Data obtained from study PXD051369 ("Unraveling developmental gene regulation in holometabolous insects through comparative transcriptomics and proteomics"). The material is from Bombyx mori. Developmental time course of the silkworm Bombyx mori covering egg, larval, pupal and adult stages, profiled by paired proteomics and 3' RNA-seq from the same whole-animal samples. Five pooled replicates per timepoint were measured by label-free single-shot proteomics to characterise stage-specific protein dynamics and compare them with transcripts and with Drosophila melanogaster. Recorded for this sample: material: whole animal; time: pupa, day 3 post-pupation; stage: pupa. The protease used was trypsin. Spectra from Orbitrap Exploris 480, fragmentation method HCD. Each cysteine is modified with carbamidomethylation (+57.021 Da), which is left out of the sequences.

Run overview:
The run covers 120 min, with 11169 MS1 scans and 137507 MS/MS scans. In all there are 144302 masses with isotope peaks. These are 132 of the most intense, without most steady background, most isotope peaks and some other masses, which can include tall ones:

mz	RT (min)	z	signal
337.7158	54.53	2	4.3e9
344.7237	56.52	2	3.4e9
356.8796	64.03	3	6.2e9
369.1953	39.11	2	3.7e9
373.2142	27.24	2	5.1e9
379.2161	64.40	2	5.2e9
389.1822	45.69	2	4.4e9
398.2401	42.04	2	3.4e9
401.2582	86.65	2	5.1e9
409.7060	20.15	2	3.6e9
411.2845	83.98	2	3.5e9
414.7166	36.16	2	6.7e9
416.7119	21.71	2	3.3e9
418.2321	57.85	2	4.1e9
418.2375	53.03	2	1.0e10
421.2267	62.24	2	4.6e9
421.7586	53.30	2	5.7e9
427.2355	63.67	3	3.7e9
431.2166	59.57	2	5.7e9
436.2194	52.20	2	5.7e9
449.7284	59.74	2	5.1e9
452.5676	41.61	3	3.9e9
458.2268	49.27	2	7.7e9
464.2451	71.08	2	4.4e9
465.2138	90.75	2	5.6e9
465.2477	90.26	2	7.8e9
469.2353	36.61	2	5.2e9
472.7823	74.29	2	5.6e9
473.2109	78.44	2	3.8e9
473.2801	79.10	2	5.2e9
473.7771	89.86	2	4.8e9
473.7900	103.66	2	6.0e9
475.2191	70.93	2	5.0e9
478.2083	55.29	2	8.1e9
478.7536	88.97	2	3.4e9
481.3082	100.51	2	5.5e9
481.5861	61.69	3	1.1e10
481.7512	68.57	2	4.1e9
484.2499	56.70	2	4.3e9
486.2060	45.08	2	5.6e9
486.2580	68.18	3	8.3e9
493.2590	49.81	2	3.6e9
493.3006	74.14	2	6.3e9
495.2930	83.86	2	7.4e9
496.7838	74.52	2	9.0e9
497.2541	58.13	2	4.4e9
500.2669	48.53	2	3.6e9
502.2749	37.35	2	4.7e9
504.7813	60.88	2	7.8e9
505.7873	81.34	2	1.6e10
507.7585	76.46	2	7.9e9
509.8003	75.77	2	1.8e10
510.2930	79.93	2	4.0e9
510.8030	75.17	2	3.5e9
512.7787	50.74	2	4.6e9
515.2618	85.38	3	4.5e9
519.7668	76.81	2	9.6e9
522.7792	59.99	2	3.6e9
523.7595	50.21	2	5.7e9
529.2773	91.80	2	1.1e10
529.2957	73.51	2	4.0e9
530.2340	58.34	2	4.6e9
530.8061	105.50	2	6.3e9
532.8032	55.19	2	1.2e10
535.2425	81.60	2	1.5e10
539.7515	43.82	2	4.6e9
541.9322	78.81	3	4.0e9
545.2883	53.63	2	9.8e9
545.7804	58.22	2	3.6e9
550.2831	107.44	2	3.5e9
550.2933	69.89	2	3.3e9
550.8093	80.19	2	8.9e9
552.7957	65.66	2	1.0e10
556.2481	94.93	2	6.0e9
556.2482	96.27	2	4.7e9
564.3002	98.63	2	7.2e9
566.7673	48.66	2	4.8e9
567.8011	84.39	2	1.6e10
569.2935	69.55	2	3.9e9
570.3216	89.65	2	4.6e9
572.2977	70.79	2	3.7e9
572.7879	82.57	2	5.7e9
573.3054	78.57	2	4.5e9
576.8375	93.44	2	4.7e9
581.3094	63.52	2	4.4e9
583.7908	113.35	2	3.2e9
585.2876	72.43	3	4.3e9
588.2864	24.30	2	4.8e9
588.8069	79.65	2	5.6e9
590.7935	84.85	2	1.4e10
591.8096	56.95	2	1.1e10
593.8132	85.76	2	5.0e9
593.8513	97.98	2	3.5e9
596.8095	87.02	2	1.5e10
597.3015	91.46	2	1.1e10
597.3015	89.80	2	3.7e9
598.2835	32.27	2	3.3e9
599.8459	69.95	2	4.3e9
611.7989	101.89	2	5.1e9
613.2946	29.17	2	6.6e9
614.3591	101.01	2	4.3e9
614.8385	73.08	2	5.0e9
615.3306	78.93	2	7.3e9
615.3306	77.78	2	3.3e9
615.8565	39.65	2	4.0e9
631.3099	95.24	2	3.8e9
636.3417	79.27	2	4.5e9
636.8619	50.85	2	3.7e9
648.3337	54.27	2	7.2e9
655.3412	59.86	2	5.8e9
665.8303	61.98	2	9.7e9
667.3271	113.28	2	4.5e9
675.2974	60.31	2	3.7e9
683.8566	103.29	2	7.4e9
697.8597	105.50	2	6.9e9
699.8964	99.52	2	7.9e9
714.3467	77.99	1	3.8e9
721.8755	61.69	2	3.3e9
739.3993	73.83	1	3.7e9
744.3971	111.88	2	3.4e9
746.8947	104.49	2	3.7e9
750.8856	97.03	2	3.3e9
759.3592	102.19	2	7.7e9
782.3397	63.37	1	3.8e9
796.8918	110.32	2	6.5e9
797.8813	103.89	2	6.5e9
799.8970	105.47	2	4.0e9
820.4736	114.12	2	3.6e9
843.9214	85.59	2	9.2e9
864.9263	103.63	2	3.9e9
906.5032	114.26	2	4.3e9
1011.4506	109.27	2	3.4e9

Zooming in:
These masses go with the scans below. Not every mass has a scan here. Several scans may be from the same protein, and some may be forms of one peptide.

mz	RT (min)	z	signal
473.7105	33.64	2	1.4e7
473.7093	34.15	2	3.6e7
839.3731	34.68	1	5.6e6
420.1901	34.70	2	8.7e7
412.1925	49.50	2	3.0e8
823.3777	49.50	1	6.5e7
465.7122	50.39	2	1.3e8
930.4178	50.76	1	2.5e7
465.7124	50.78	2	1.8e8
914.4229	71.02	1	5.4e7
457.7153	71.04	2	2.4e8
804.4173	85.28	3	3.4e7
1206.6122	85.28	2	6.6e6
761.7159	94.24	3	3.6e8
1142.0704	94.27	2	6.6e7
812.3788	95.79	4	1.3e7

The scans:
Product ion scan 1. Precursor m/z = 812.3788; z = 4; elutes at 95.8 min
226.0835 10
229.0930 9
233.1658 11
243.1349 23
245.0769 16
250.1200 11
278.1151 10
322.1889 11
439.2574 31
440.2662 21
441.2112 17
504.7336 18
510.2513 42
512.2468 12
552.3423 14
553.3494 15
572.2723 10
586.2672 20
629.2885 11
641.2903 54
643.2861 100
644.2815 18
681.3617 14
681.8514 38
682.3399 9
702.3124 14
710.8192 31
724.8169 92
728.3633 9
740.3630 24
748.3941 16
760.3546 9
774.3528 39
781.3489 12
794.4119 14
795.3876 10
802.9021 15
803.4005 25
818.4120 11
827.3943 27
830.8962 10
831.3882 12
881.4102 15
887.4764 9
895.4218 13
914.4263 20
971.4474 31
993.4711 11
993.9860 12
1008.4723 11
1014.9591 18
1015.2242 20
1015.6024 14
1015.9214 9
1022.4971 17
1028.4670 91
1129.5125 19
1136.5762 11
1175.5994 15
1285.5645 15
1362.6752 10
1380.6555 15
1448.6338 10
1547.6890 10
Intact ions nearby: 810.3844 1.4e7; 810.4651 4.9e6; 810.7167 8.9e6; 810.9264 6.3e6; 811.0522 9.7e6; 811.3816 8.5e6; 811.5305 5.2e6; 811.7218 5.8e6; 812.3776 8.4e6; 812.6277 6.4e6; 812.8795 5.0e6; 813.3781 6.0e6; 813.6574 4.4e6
Assignments:
* 322.1889 = y2 +FR
* 510.2513 = y4 +GM
* 641.2903 = y5 +M
* 740.3630 = y6 +V
* 827.3943 = y7 +S
* 914.4263 = y8 +S
* 971.4474 = y9 +G
* 1028.4670 = y10 +G
* 1129.5125 = y11 +T
* 504.7336 = b8^2
* 586.2672 = b9^2 +Y
* 1285.5645 = b10 +N
* 643.2861 = b10^2
* 1448.6338 = b11 +Y
* 724.8169 = b11^2
* 1547.6890 = b12 +V
* 774.3528 = b12^2
* 830.8962 = b13^2 +I
* 895.4218 = b14^2 +E
* 993.4711 = b16-17^2
* 229.0930 = int. NN
* 243.1349 = int. IE
* 245.0769 = int. DE
* 250.1200 = int. YN-28
* 278.1151 = int. YN
Candidate: FTHLQHDEYNYVIEVNNTGGSSVMGMFR picked at isotope +1, 95%
From: Phenoloxidase subunit 1 (Q27451)

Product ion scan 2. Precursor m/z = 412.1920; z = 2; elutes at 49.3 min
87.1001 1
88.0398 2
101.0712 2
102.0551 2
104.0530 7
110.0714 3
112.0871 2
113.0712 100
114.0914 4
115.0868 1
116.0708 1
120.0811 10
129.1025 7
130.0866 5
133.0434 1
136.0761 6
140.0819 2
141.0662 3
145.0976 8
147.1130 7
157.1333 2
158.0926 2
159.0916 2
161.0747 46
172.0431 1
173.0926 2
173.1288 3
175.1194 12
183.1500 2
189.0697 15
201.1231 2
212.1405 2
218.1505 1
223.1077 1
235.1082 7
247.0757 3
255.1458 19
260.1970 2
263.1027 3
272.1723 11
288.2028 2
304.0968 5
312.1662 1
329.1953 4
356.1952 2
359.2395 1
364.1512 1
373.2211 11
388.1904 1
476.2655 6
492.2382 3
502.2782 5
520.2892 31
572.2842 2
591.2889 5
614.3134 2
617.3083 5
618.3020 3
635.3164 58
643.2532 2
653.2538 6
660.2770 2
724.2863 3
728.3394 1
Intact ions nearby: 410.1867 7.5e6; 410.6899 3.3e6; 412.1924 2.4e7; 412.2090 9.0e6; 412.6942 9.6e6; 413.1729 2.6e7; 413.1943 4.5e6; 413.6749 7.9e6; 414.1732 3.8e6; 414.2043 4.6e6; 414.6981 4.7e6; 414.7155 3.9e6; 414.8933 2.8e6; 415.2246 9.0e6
Assignments:
* 175.1194 = y1 +R
* 272.1723 = y2 +P
* 373.2211 = y3 +T
* 520.2892 = y4 +F
* 635.3164 = y5 +D
* 189.0697 = b2 +GM
* 304.0968 = b3 +D
* 158.0926 = y1-17
* 255.1458 = y2-17
* 356.1952 = y3-17
* 502.2782 = y4-18
* 617.3083 = y5-18
* 161.0747 = a2
* 235.1082 = int. DF-28
* 247.0757 = int. MD
* 263.1027 = int. DF
* 364.1512 = int. DFT
* 88.0398 = D immonium
* 104.0530 = M immonium
* 112.0871 = R-17 immonium
* 120.0811 = F immonium
Candidate: GMDFTPR, 99%
From: Phenoloxidase subunit 1 (Q27451)

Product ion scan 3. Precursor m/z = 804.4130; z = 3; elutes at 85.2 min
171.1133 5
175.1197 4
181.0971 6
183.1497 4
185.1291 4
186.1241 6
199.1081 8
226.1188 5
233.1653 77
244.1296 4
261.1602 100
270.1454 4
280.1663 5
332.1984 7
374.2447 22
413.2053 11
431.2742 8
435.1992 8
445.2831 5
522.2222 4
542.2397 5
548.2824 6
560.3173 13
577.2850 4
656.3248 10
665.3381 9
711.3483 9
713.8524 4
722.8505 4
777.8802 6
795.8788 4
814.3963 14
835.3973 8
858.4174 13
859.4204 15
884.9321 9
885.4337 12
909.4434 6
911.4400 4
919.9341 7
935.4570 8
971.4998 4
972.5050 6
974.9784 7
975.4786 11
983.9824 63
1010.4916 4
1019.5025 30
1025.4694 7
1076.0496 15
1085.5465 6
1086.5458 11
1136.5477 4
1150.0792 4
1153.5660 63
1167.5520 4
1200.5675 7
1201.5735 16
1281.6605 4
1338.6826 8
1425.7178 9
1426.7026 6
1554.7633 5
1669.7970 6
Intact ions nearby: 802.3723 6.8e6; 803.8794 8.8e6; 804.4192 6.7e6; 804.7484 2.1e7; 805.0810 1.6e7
Assignments:
* 431.2742 = y3 +QRK
* 560.3173 = y4 +E
* 909.4434 = y7 +SFD
* 1153.5660 = y9 +PF
* 577.2850 = y9^2
* 1281.6605 = y10 +K
* 1338.6826 = y11 +G
* 1425.7178 = y12 +S
* 1554.7633 = y13 +E
* 777.8802 = y13^2
* 1669.7970 = y14 +D
* 835.3973 = y14^2
* 884.9321 = y15^2 +V
* 935.4570 = y16^2 +T
* 983.9824 = y17^2 +P
* 1019.5025 = y18^2 +A
* 1076.0496 = y19^2 +I
* 261.1602 = b2 +IF
* 374.2447 = b3 +I
* 445.2831 = b4 +A
* 1136.5477 = y9-17
* 974.9784 = y17-18^2
* 975.4786 = y17-17^2
* 1010.4916 = y18-18^2
* 233.1653 = a2
* 171.1133 = int. PT-28
* 181.0971 = int. PT-18
* 185.1291 = int. IA
* 186.1241 = int. GK
* 199.1081 = int. PT
* 270.1454 = int. APT
* 332.1984 = int. FIA
* 413.2053 = int. PTVD
* 885.4337 = y15^2 isotope
Candidate: IFIAPTVDESGKPFSFDEQRK, 99%
From: Phenoloxidase subunit 1 (Q27451)

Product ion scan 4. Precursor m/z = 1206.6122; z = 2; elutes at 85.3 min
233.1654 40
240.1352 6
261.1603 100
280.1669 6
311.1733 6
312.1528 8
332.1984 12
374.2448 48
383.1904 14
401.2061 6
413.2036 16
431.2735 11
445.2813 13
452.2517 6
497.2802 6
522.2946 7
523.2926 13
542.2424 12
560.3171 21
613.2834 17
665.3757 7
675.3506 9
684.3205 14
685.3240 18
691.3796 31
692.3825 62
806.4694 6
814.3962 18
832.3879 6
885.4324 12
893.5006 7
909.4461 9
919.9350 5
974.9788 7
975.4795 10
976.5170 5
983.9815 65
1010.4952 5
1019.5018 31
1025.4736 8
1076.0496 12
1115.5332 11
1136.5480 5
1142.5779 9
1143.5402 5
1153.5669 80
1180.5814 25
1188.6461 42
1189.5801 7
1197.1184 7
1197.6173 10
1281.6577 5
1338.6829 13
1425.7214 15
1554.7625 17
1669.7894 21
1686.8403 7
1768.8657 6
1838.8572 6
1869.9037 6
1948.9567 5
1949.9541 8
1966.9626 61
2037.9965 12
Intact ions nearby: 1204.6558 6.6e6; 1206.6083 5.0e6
Assignments:
* 431.2735 = y3 +QRK
* 560.3171 = y4 +E
* 675.3506 = y5 +D
* 909.4461 = y7 +SF
* 1153.5669 = y9 +PF
* 1281.6577 = y10 +K
* 1338.6829 = y11 +G
* 1425.7214 = y12 +S
* 1554.7625 = y13 +E
* 1669.7894 = y14 +D
* 1768.8657 = y15 +V
* 1869.9037 = y16 +T
* 1966.9626 = y17 +P
* 983.9815 = y17^2
* 2037.9965 = y18 +A
* 1019.5018 = y18^2
* 1076.0496 = y19^2 +I
* 261.1603 = b2 +IF
* 374.2448 = b3 +I
* 445.2813 = b4 +A
* 1136.5480 = y9-17
* 1948.9567 = y17-18
* 974.9788 = y17-18^2
* 1010.4952 = y18-18^2
* 233.1654 = a2
* 1197.1184 = prec-18^2
* 1197.6173 = prec-17^2
* 332.1984 = int. FIA
* 413.2036 = int. PTVD
* 975.4795 = y17-18^2 isotope
* 1949.9541 = y17-18 isotope
Candidate: IFIAPTVDESGKPFSFDEQRK picked at isotope +1, 90%
From: Phenoloxidase subunit 1 (Q27451)

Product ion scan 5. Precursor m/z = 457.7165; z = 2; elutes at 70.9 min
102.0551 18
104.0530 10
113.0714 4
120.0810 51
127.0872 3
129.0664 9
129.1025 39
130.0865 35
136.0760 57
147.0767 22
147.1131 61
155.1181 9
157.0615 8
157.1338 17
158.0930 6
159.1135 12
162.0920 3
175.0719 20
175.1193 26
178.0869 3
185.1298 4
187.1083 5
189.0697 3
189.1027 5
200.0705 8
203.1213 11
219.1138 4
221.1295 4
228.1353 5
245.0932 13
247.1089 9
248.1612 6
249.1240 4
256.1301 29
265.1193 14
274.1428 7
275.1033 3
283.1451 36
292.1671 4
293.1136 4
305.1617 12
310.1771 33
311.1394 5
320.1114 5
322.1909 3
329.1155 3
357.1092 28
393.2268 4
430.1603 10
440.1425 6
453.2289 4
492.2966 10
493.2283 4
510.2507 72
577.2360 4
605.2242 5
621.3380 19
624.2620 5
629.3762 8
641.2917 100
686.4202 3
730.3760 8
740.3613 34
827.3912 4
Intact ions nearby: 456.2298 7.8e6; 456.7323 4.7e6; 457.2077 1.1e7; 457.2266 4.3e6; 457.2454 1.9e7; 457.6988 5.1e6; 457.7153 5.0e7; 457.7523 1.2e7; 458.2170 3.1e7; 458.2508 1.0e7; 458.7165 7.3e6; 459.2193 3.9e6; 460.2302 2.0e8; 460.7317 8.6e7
Assignments:
* 175.1193 = y1 +R
* 322.1909 = y2 +F
* 453.2289 = y3 +M
* 510.2507 = y4 +G
* 641.2917 = y5 +M
* 740.3613 = y6 +V
* 827.3912 = y7 +S
* 175.0719 = b2 +SS
* 274.1428 = b3 +V
* 158.0930 = y1-17
* 305.1617 = y2-17
* 493.2283 = y4-17
* 624.2620 = y5-17
* 157.0615 = b2-18
* 256.1301 = b3-18
* 147.0767 = a2
* 159.1135 = int. SV-28
* 187.1083 = int. SV
* 189.0697 = int. MG
* 320.1114 = int. MGM
* 104.0530 = M immonium
* 120.0810 = F immonium
Candidate: SSVMGMFR, 99%
From: Phenoloxidase subunit 1 (Q27451)

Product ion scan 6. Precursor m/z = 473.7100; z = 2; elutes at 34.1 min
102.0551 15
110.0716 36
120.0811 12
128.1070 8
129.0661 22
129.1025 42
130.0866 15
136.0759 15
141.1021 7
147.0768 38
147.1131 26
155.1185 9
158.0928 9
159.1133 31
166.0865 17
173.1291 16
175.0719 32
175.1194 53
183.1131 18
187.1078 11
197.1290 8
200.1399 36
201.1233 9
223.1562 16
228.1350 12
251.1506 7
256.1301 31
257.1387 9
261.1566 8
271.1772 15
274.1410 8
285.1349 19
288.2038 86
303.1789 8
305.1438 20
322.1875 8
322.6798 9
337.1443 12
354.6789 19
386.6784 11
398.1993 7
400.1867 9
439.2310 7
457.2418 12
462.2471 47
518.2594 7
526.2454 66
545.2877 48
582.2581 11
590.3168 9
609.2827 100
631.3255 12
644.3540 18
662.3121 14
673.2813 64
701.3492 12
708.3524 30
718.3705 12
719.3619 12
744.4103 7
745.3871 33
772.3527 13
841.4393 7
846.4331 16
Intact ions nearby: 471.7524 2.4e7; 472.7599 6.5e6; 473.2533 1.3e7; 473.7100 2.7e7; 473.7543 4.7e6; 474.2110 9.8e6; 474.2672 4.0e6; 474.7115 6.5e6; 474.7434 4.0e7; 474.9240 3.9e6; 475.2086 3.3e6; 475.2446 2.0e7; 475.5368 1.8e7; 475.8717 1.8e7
Relative to scan 5, the neutral mass is about 31.99 Da heavier. The peaks in common include that scan's b2, b3, y1 and y2. Shifted by that mass: that scan's y5 to 673.2813, y6 to 772.3527.
Assignments:
* 175.1194 = y1 +R
* 322.1875 = y2 +F
* 526.2454 = y4 +GM(+15.99)
* 673.2813 = y5 +M(+15.99)
* 337.1443 = y5^2
* 772.3527 = y6 +V
* 386.6784 = y6^2
* 175.0719 = b2 +SS
* 274.1410 = b3 +V
* 158.0928 = y1-17
* 462.2471 = y4-64
* 609.2827 = y5-64
* 305.1438 = y5-64^2
* 708.3524 = y6-64
* 354.6789 = y6-64^2
* 256.1301 = b3-18
* 147.0768 = a2
* 120.0811 = F immonium
Candidate: SSVM(+15.99)GM(+15.99)FR, 99%
From: Phenoloxidase subunit 1 (Q27451)

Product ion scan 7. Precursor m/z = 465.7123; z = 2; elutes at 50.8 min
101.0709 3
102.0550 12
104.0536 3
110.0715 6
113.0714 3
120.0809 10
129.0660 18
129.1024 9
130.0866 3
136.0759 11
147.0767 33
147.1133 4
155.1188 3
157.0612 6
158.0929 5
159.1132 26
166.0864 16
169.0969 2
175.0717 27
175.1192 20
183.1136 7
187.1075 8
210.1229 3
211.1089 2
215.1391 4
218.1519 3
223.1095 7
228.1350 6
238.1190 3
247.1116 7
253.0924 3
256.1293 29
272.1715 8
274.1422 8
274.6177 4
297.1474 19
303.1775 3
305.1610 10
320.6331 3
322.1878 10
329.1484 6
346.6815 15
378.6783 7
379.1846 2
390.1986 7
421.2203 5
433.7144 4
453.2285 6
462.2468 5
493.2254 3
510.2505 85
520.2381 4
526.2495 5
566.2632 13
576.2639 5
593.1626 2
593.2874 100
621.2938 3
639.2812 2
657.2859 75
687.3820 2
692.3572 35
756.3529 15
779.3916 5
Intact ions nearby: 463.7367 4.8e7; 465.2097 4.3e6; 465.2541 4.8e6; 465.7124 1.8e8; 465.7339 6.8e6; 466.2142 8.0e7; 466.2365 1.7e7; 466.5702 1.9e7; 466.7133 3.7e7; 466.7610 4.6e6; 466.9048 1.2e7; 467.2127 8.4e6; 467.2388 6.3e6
Against scan 6, the neutral mass is about 16.00 Da lighter. The peaks in common include scan 6's b2, b3, y1 and y2. Moved by the same mass, divided by the ion's charge: scan 6's y4 to 510.2505, y5 to 657.2859, y5^2 to 329.1484, y6 to 756.3529, y6^2 to 378.6783.
Assignments:
* 175.1192 = y1 +R
* 322.1878 = y2 +F
* 453.2285 = y3 +M
* 510.2505 = y4 +G
* 657.2859 = y5 +M(+15.99)
* 329.1484 = y5^2
* 756.3529 = y6 +V
* 378.6783 = y6^2
* 175.0717 = b2 +SS
* 274.1422 = b3 +V
* 158.0929 = y1-17
* 305.1610 = y2-17
* 493.2254 = y4-17
* 593.2874 = y5-64
* 297.1474 = y5-64^2
* 320.6331 = y5-17^2
* 692.3572 = y6-64
* 346.6815 = y6-64^2
* 779.3916 = y7-64
* 157.0612 = b2-18
* 256.1293 = b3-18
* 147.0767 = a2
* 433.7144 = prec-64^2
* 159.1132 = int. SV-28
* 169.0969 = int. SV-18
* 187.1075 = int. SV
* 247.1116 = int. VM(+15.99)
* 104.0536 = M immonium
* 120.0809 = F immonium
Candidate: SSVM(+15.99)GMFR, 99%
From: Phenoloxidase subunit 1 (Q27451)

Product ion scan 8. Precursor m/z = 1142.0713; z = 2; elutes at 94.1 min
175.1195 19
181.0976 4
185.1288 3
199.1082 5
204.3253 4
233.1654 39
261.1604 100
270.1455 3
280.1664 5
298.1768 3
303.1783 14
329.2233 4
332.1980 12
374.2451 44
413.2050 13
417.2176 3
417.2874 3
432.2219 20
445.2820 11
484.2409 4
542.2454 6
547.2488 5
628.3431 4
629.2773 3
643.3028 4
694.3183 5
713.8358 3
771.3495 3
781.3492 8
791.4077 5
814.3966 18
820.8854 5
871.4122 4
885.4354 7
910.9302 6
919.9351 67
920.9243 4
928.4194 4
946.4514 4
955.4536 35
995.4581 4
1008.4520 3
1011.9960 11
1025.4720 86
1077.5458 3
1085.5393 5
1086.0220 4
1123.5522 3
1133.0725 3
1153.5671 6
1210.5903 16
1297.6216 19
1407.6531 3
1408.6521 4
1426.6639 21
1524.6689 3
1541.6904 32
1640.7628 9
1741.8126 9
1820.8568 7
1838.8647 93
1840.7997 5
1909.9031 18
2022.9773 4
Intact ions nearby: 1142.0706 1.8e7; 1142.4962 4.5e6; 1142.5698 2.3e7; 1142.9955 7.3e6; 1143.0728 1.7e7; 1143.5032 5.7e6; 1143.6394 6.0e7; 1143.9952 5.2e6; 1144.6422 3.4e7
Relative to scan 3, this peptide measures about 128.09 Da lighter. Recurring here: scan 3's b2, b3 and b4. Moved by the same mass: that scan's y3 to 303.1783 (y2 here), y4 to 432.2219 (y3 here), y7 to 781.3492 (y6 here), y9 to 1025.4720 (y8 here), y10 to 1153.5671 (y9 here).
Assignments:
* 175.1195 = y1 +R
* 303.1783 = y2 +Q
* 432.2219 = y3 +E
* 547.2488 = y4 +D
* 694.3183 = y5 +F
* 781.3492 = y6 +S
* 928.4194 = y7 +F
* 1025.4720 = y8 +P
* 1153.5671 = y9 +K
* 1210.5903 = y10 +G
* 1297.6216 = y11 +S
* 1426.6639 = y12 +E
* 713.8358 = y12^2
* 1541.6904 = y13 +D
* 771.3495 = y13^2
* 1640.7628 = y14 +V
* 820.8854 = y14^2
* 1741.8126 = y15 +T
* 871.4122 = y15^2
* 1838.8647 = y16 +P
* 919.9351 = y16^2
* 1909.9031 = y17 +A
* 955.4536 = y17^2
* 2022.9773 = y18 +I
* 1011.9960 = y18^2
* 1085.5393 = y19^2 +F
* 261.1604 = b2 +IF
* 374.2451 = b3 +I
* 445.2820 = b4 +A
* 1008.4520 = y8-17
* 1408.6521 = y12-18
* 1524.6689 = y13-17
* 1820.8568 = y16-18
* 910.9302 = y16-18^2
* 946.4514 = y17-18^2
* 233.1654 = a2
* 417.2874 = a4
* 1133.0725 = prec-18^2
* 181.0976 = int. PT-18
* 185.1288 = int. IA
* 199.1082 = int. PT
* 270.1455 = int. APT
* 280.1664 = int. PTV-18
* 298.1768 = int. PTV
* 332.1980 = int. FIA
* 413.2050 = int. PTVD
* 542.2454 = int. PTVDE
* 629.2773 = int. PTVDES
Candidate: IFIAPTVDESGKPFSFDEQR, 99%
From: Phenoloxidase subunit 1 (Q27451)

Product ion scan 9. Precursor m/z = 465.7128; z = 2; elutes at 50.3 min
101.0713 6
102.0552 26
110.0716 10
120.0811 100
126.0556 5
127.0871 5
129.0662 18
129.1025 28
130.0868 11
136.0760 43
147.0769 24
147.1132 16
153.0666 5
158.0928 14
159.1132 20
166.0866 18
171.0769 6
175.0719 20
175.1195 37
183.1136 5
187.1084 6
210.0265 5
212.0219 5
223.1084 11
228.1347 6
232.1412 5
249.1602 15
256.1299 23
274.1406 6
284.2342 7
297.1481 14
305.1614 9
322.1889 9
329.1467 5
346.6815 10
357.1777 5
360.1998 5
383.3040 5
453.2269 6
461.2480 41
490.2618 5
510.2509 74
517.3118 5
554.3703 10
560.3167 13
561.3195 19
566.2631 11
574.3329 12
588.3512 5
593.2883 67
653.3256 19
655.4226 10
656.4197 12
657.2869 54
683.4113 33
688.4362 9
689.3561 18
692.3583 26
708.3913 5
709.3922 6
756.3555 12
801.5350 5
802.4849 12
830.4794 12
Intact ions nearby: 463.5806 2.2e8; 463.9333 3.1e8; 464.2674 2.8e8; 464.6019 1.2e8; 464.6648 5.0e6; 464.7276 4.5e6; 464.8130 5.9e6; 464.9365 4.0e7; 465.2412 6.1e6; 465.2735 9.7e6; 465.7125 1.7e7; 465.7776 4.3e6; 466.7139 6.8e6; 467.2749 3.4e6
The same precursor as scan 7. Shared peaks include scan 7's b3, y1, y2, y3, y4, y5, y5^2 and y6.
Assignments:
* 175.1195 = y1 +R
* 322.1889 = y2 +F
* 453.2269 = y3 +M
* 510.2509 = y4 +G
* 657.2869 = y5 +M(+15.99)
* 329.1467 = y5^2
* 756.3555 = y6 +V
* 175.0719 = b2 +SS
* 274.1406 = b3 +V
* 158.0928 = y1-17
* 305.1614 = y2-17
* 593.2883 = y5-64
* 297.1481 = y5-64^2
* 692.3583 = y6-64
* 256.1299 = b3-18
* 357.1777 = b4-64
* 147.0769 = a2
* 120.0811 = F immonium
Candidate: SSVM(+15.99)GMFR, 99%
From: Phenoloxidase subunit 1 (Q27451)

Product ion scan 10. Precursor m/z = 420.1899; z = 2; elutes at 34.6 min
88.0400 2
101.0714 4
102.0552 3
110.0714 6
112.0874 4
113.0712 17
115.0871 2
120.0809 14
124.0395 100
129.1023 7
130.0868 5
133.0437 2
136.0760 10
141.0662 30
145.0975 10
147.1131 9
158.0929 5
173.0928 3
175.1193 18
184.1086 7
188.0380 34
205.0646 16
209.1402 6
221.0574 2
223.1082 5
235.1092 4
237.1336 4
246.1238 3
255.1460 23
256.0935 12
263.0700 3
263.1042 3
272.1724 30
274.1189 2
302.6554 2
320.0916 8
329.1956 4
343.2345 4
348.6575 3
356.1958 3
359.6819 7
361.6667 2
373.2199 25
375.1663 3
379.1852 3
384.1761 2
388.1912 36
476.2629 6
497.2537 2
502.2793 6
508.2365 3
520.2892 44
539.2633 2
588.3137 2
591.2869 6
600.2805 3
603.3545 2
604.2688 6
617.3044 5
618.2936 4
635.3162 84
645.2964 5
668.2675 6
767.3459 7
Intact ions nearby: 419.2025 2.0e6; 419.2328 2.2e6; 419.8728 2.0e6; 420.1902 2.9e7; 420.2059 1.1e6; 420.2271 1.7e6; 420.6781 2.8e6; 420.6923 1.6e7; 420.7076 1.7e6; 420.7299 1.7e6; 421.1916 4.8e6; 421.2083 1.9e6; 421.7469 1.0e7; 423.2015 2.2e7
Compared with scan 2, this peptide measures about 16.00 Da heavier. The peaks in common include scan 2's y1, y2, y3, y4 and y5. Moved by the same mass: that scan's b2 to 205.0646, b3 to 320.0916.
Assignments:
* 175.1193 = y1 +R
* 272.1724 = y2 +P
* 373.2199 = y3 +T
* 520.2892 = y4 +F
* 635.3162 = y5 +D
* 205.0646 = b2 +GM(+15.99)
* 320.0916 = b3 +D
* 158.0929 = y1-17
* 255.1460 = y2-17
* 356.1958 = y3-17
* 502.2793 = y4-18
* 617.3044 = y5-18
* 618.2936 = y5-17
* 141.0662 = b2-64
* 256.0935 = b3-64
* 388.1912 = prec-64^2
* 235.1092 = int. DF-28
* 263.0700 = int. M(+15.99)D
* 263.1042 = int. DF
* 88.0400 = D immonium
* 112.0874 = R-17 immonium
* 120.0809 = F immonium
Candidate: GM(+15.99)DFTPR, 99%
From: Phenoloxidase subunit 1 (Q27451)

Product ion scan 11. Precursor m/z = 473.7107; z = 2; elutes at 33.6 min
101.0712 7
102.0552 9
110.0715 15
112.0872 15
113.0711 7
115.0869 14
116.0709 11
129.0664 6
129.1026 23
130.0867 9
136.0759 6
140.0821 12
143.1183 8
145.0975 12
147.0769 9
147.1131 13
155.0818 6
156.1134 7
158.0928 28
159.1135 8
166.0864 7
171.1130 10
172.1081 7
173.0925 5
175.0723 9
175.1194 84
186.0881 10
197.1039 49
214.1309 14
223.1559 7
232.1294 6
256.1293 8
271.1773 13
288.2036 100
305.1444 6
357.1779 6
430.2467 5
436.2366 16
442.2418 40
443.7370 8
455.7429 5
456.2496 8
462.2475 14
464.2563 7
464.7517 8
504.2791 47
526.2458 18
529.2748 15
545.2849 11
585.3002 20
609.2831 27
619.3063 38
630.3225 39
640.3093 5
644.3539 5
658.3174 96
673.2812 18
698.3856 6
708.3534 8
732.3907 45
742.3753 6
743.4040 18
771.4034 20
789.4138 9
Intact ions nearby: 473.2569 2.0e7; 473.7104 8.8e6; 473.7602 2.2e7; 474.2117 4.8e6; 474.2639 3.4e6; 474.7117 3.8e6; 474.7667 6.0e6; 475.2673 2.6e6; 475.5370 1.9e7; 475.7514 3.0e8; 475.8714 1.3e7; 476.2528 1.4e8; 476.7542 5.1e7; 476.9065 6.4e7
The same precursor as scan 6. The peaks in common include that scan's b2, y1, y4 and y5.
Assignments:
* 175.1194 = y1 +R
* 526.2458 = y4 +GM(+15.99)F
* 673.2812 = y5 +M(+15.99)
* 175.0723 = b2 +SS
* 158.0928 = y1-17
* 462.2475 = y4-64
* 609.2831 = y5-64
* 708.3534 = y6-64
* 256.1293 = b3-18
* 357.1779 = b4-64
* 147.0769 = a2
* 112.0872 = R-17 immonium
Candidate: SSVM(+15.99)GM(+15.99)FR, 99%
From: Phenoloxidase subunit 1 (Q27451)

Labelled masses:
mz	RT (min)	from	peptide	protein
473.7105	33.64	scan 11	SSVM(+15.99)GM(+15.99)FR	Phenoloxidase subunit 1 (Q27451)
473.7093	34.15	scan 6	SSVM(+15.99)GM(+15.99)FR	Phenoloxidase subunit 1 (Q27451)
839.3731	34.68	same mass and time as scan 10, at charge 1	GM(+15.99)DFTPR	Phenoloxidase subunit 1 (Q27451)
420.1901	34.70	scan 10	GM(+15.99)DFTPR	Phenoloxidase subunit 1 (Q27451)
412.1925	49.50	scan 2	GMDFTPR	Phenoloxidase subunit 1 (Q27451)
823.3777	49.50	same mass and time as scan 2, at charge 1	GMDFTPR	Phenoloxidase subunit 1 (Q27451)
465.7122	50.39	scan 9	SSVM(+15.99)GMFR	Phenoloxidase subunit 1 (Q27451)
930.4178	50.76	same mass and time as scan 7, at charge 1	SSVM(+15.99)GMFR	Phenoloxidase subunit 1 (Q27451)
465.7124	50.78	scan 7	SSVM(+15.99)GMFR	Phenoloxidase subunit 1 (Q27451)
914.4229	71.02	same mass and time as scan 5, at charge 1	SSVMGMFR	Phenoloxidase subunit 1 (Q27451)
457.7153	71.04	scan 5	SSVMGMFR	Phenoloxidase subunit 1 (Q27451)
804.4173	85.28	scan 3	IFIAPTVDESGKPFSFDEQRK	Phenoloxidase subunit 1 (Q27451)
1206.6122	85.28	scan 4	IFIAPTVDESGKPFSFDEQRK picked at isotope +1	Phenoloxidase subunit 1 (Q27451)
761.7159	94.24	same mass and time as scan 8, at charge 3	IFIAPTVDESGKPFSFDEQR	Phenoloxidase subunit 1 (Q27451)
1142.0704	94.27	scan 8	IFIAPTVDESGKPFSFDEQR	Phenoloxidase subunit 1 (Q27451)
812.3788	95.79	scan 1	FTHLQHDEYNYVIEVNNTGGSSVMGMFR picked at isotope +1	Phenoloxidase subunit 1 (Q27451)

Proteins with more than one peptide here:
- Scans 1, 2, 3, 4, 5, 6, 7, 8, 9, 10 and 11: 5 peptides of Phenoloxidase subunit 1 (Q27451). These scans cover residues 463-469 and 476-524 of its 685 residues.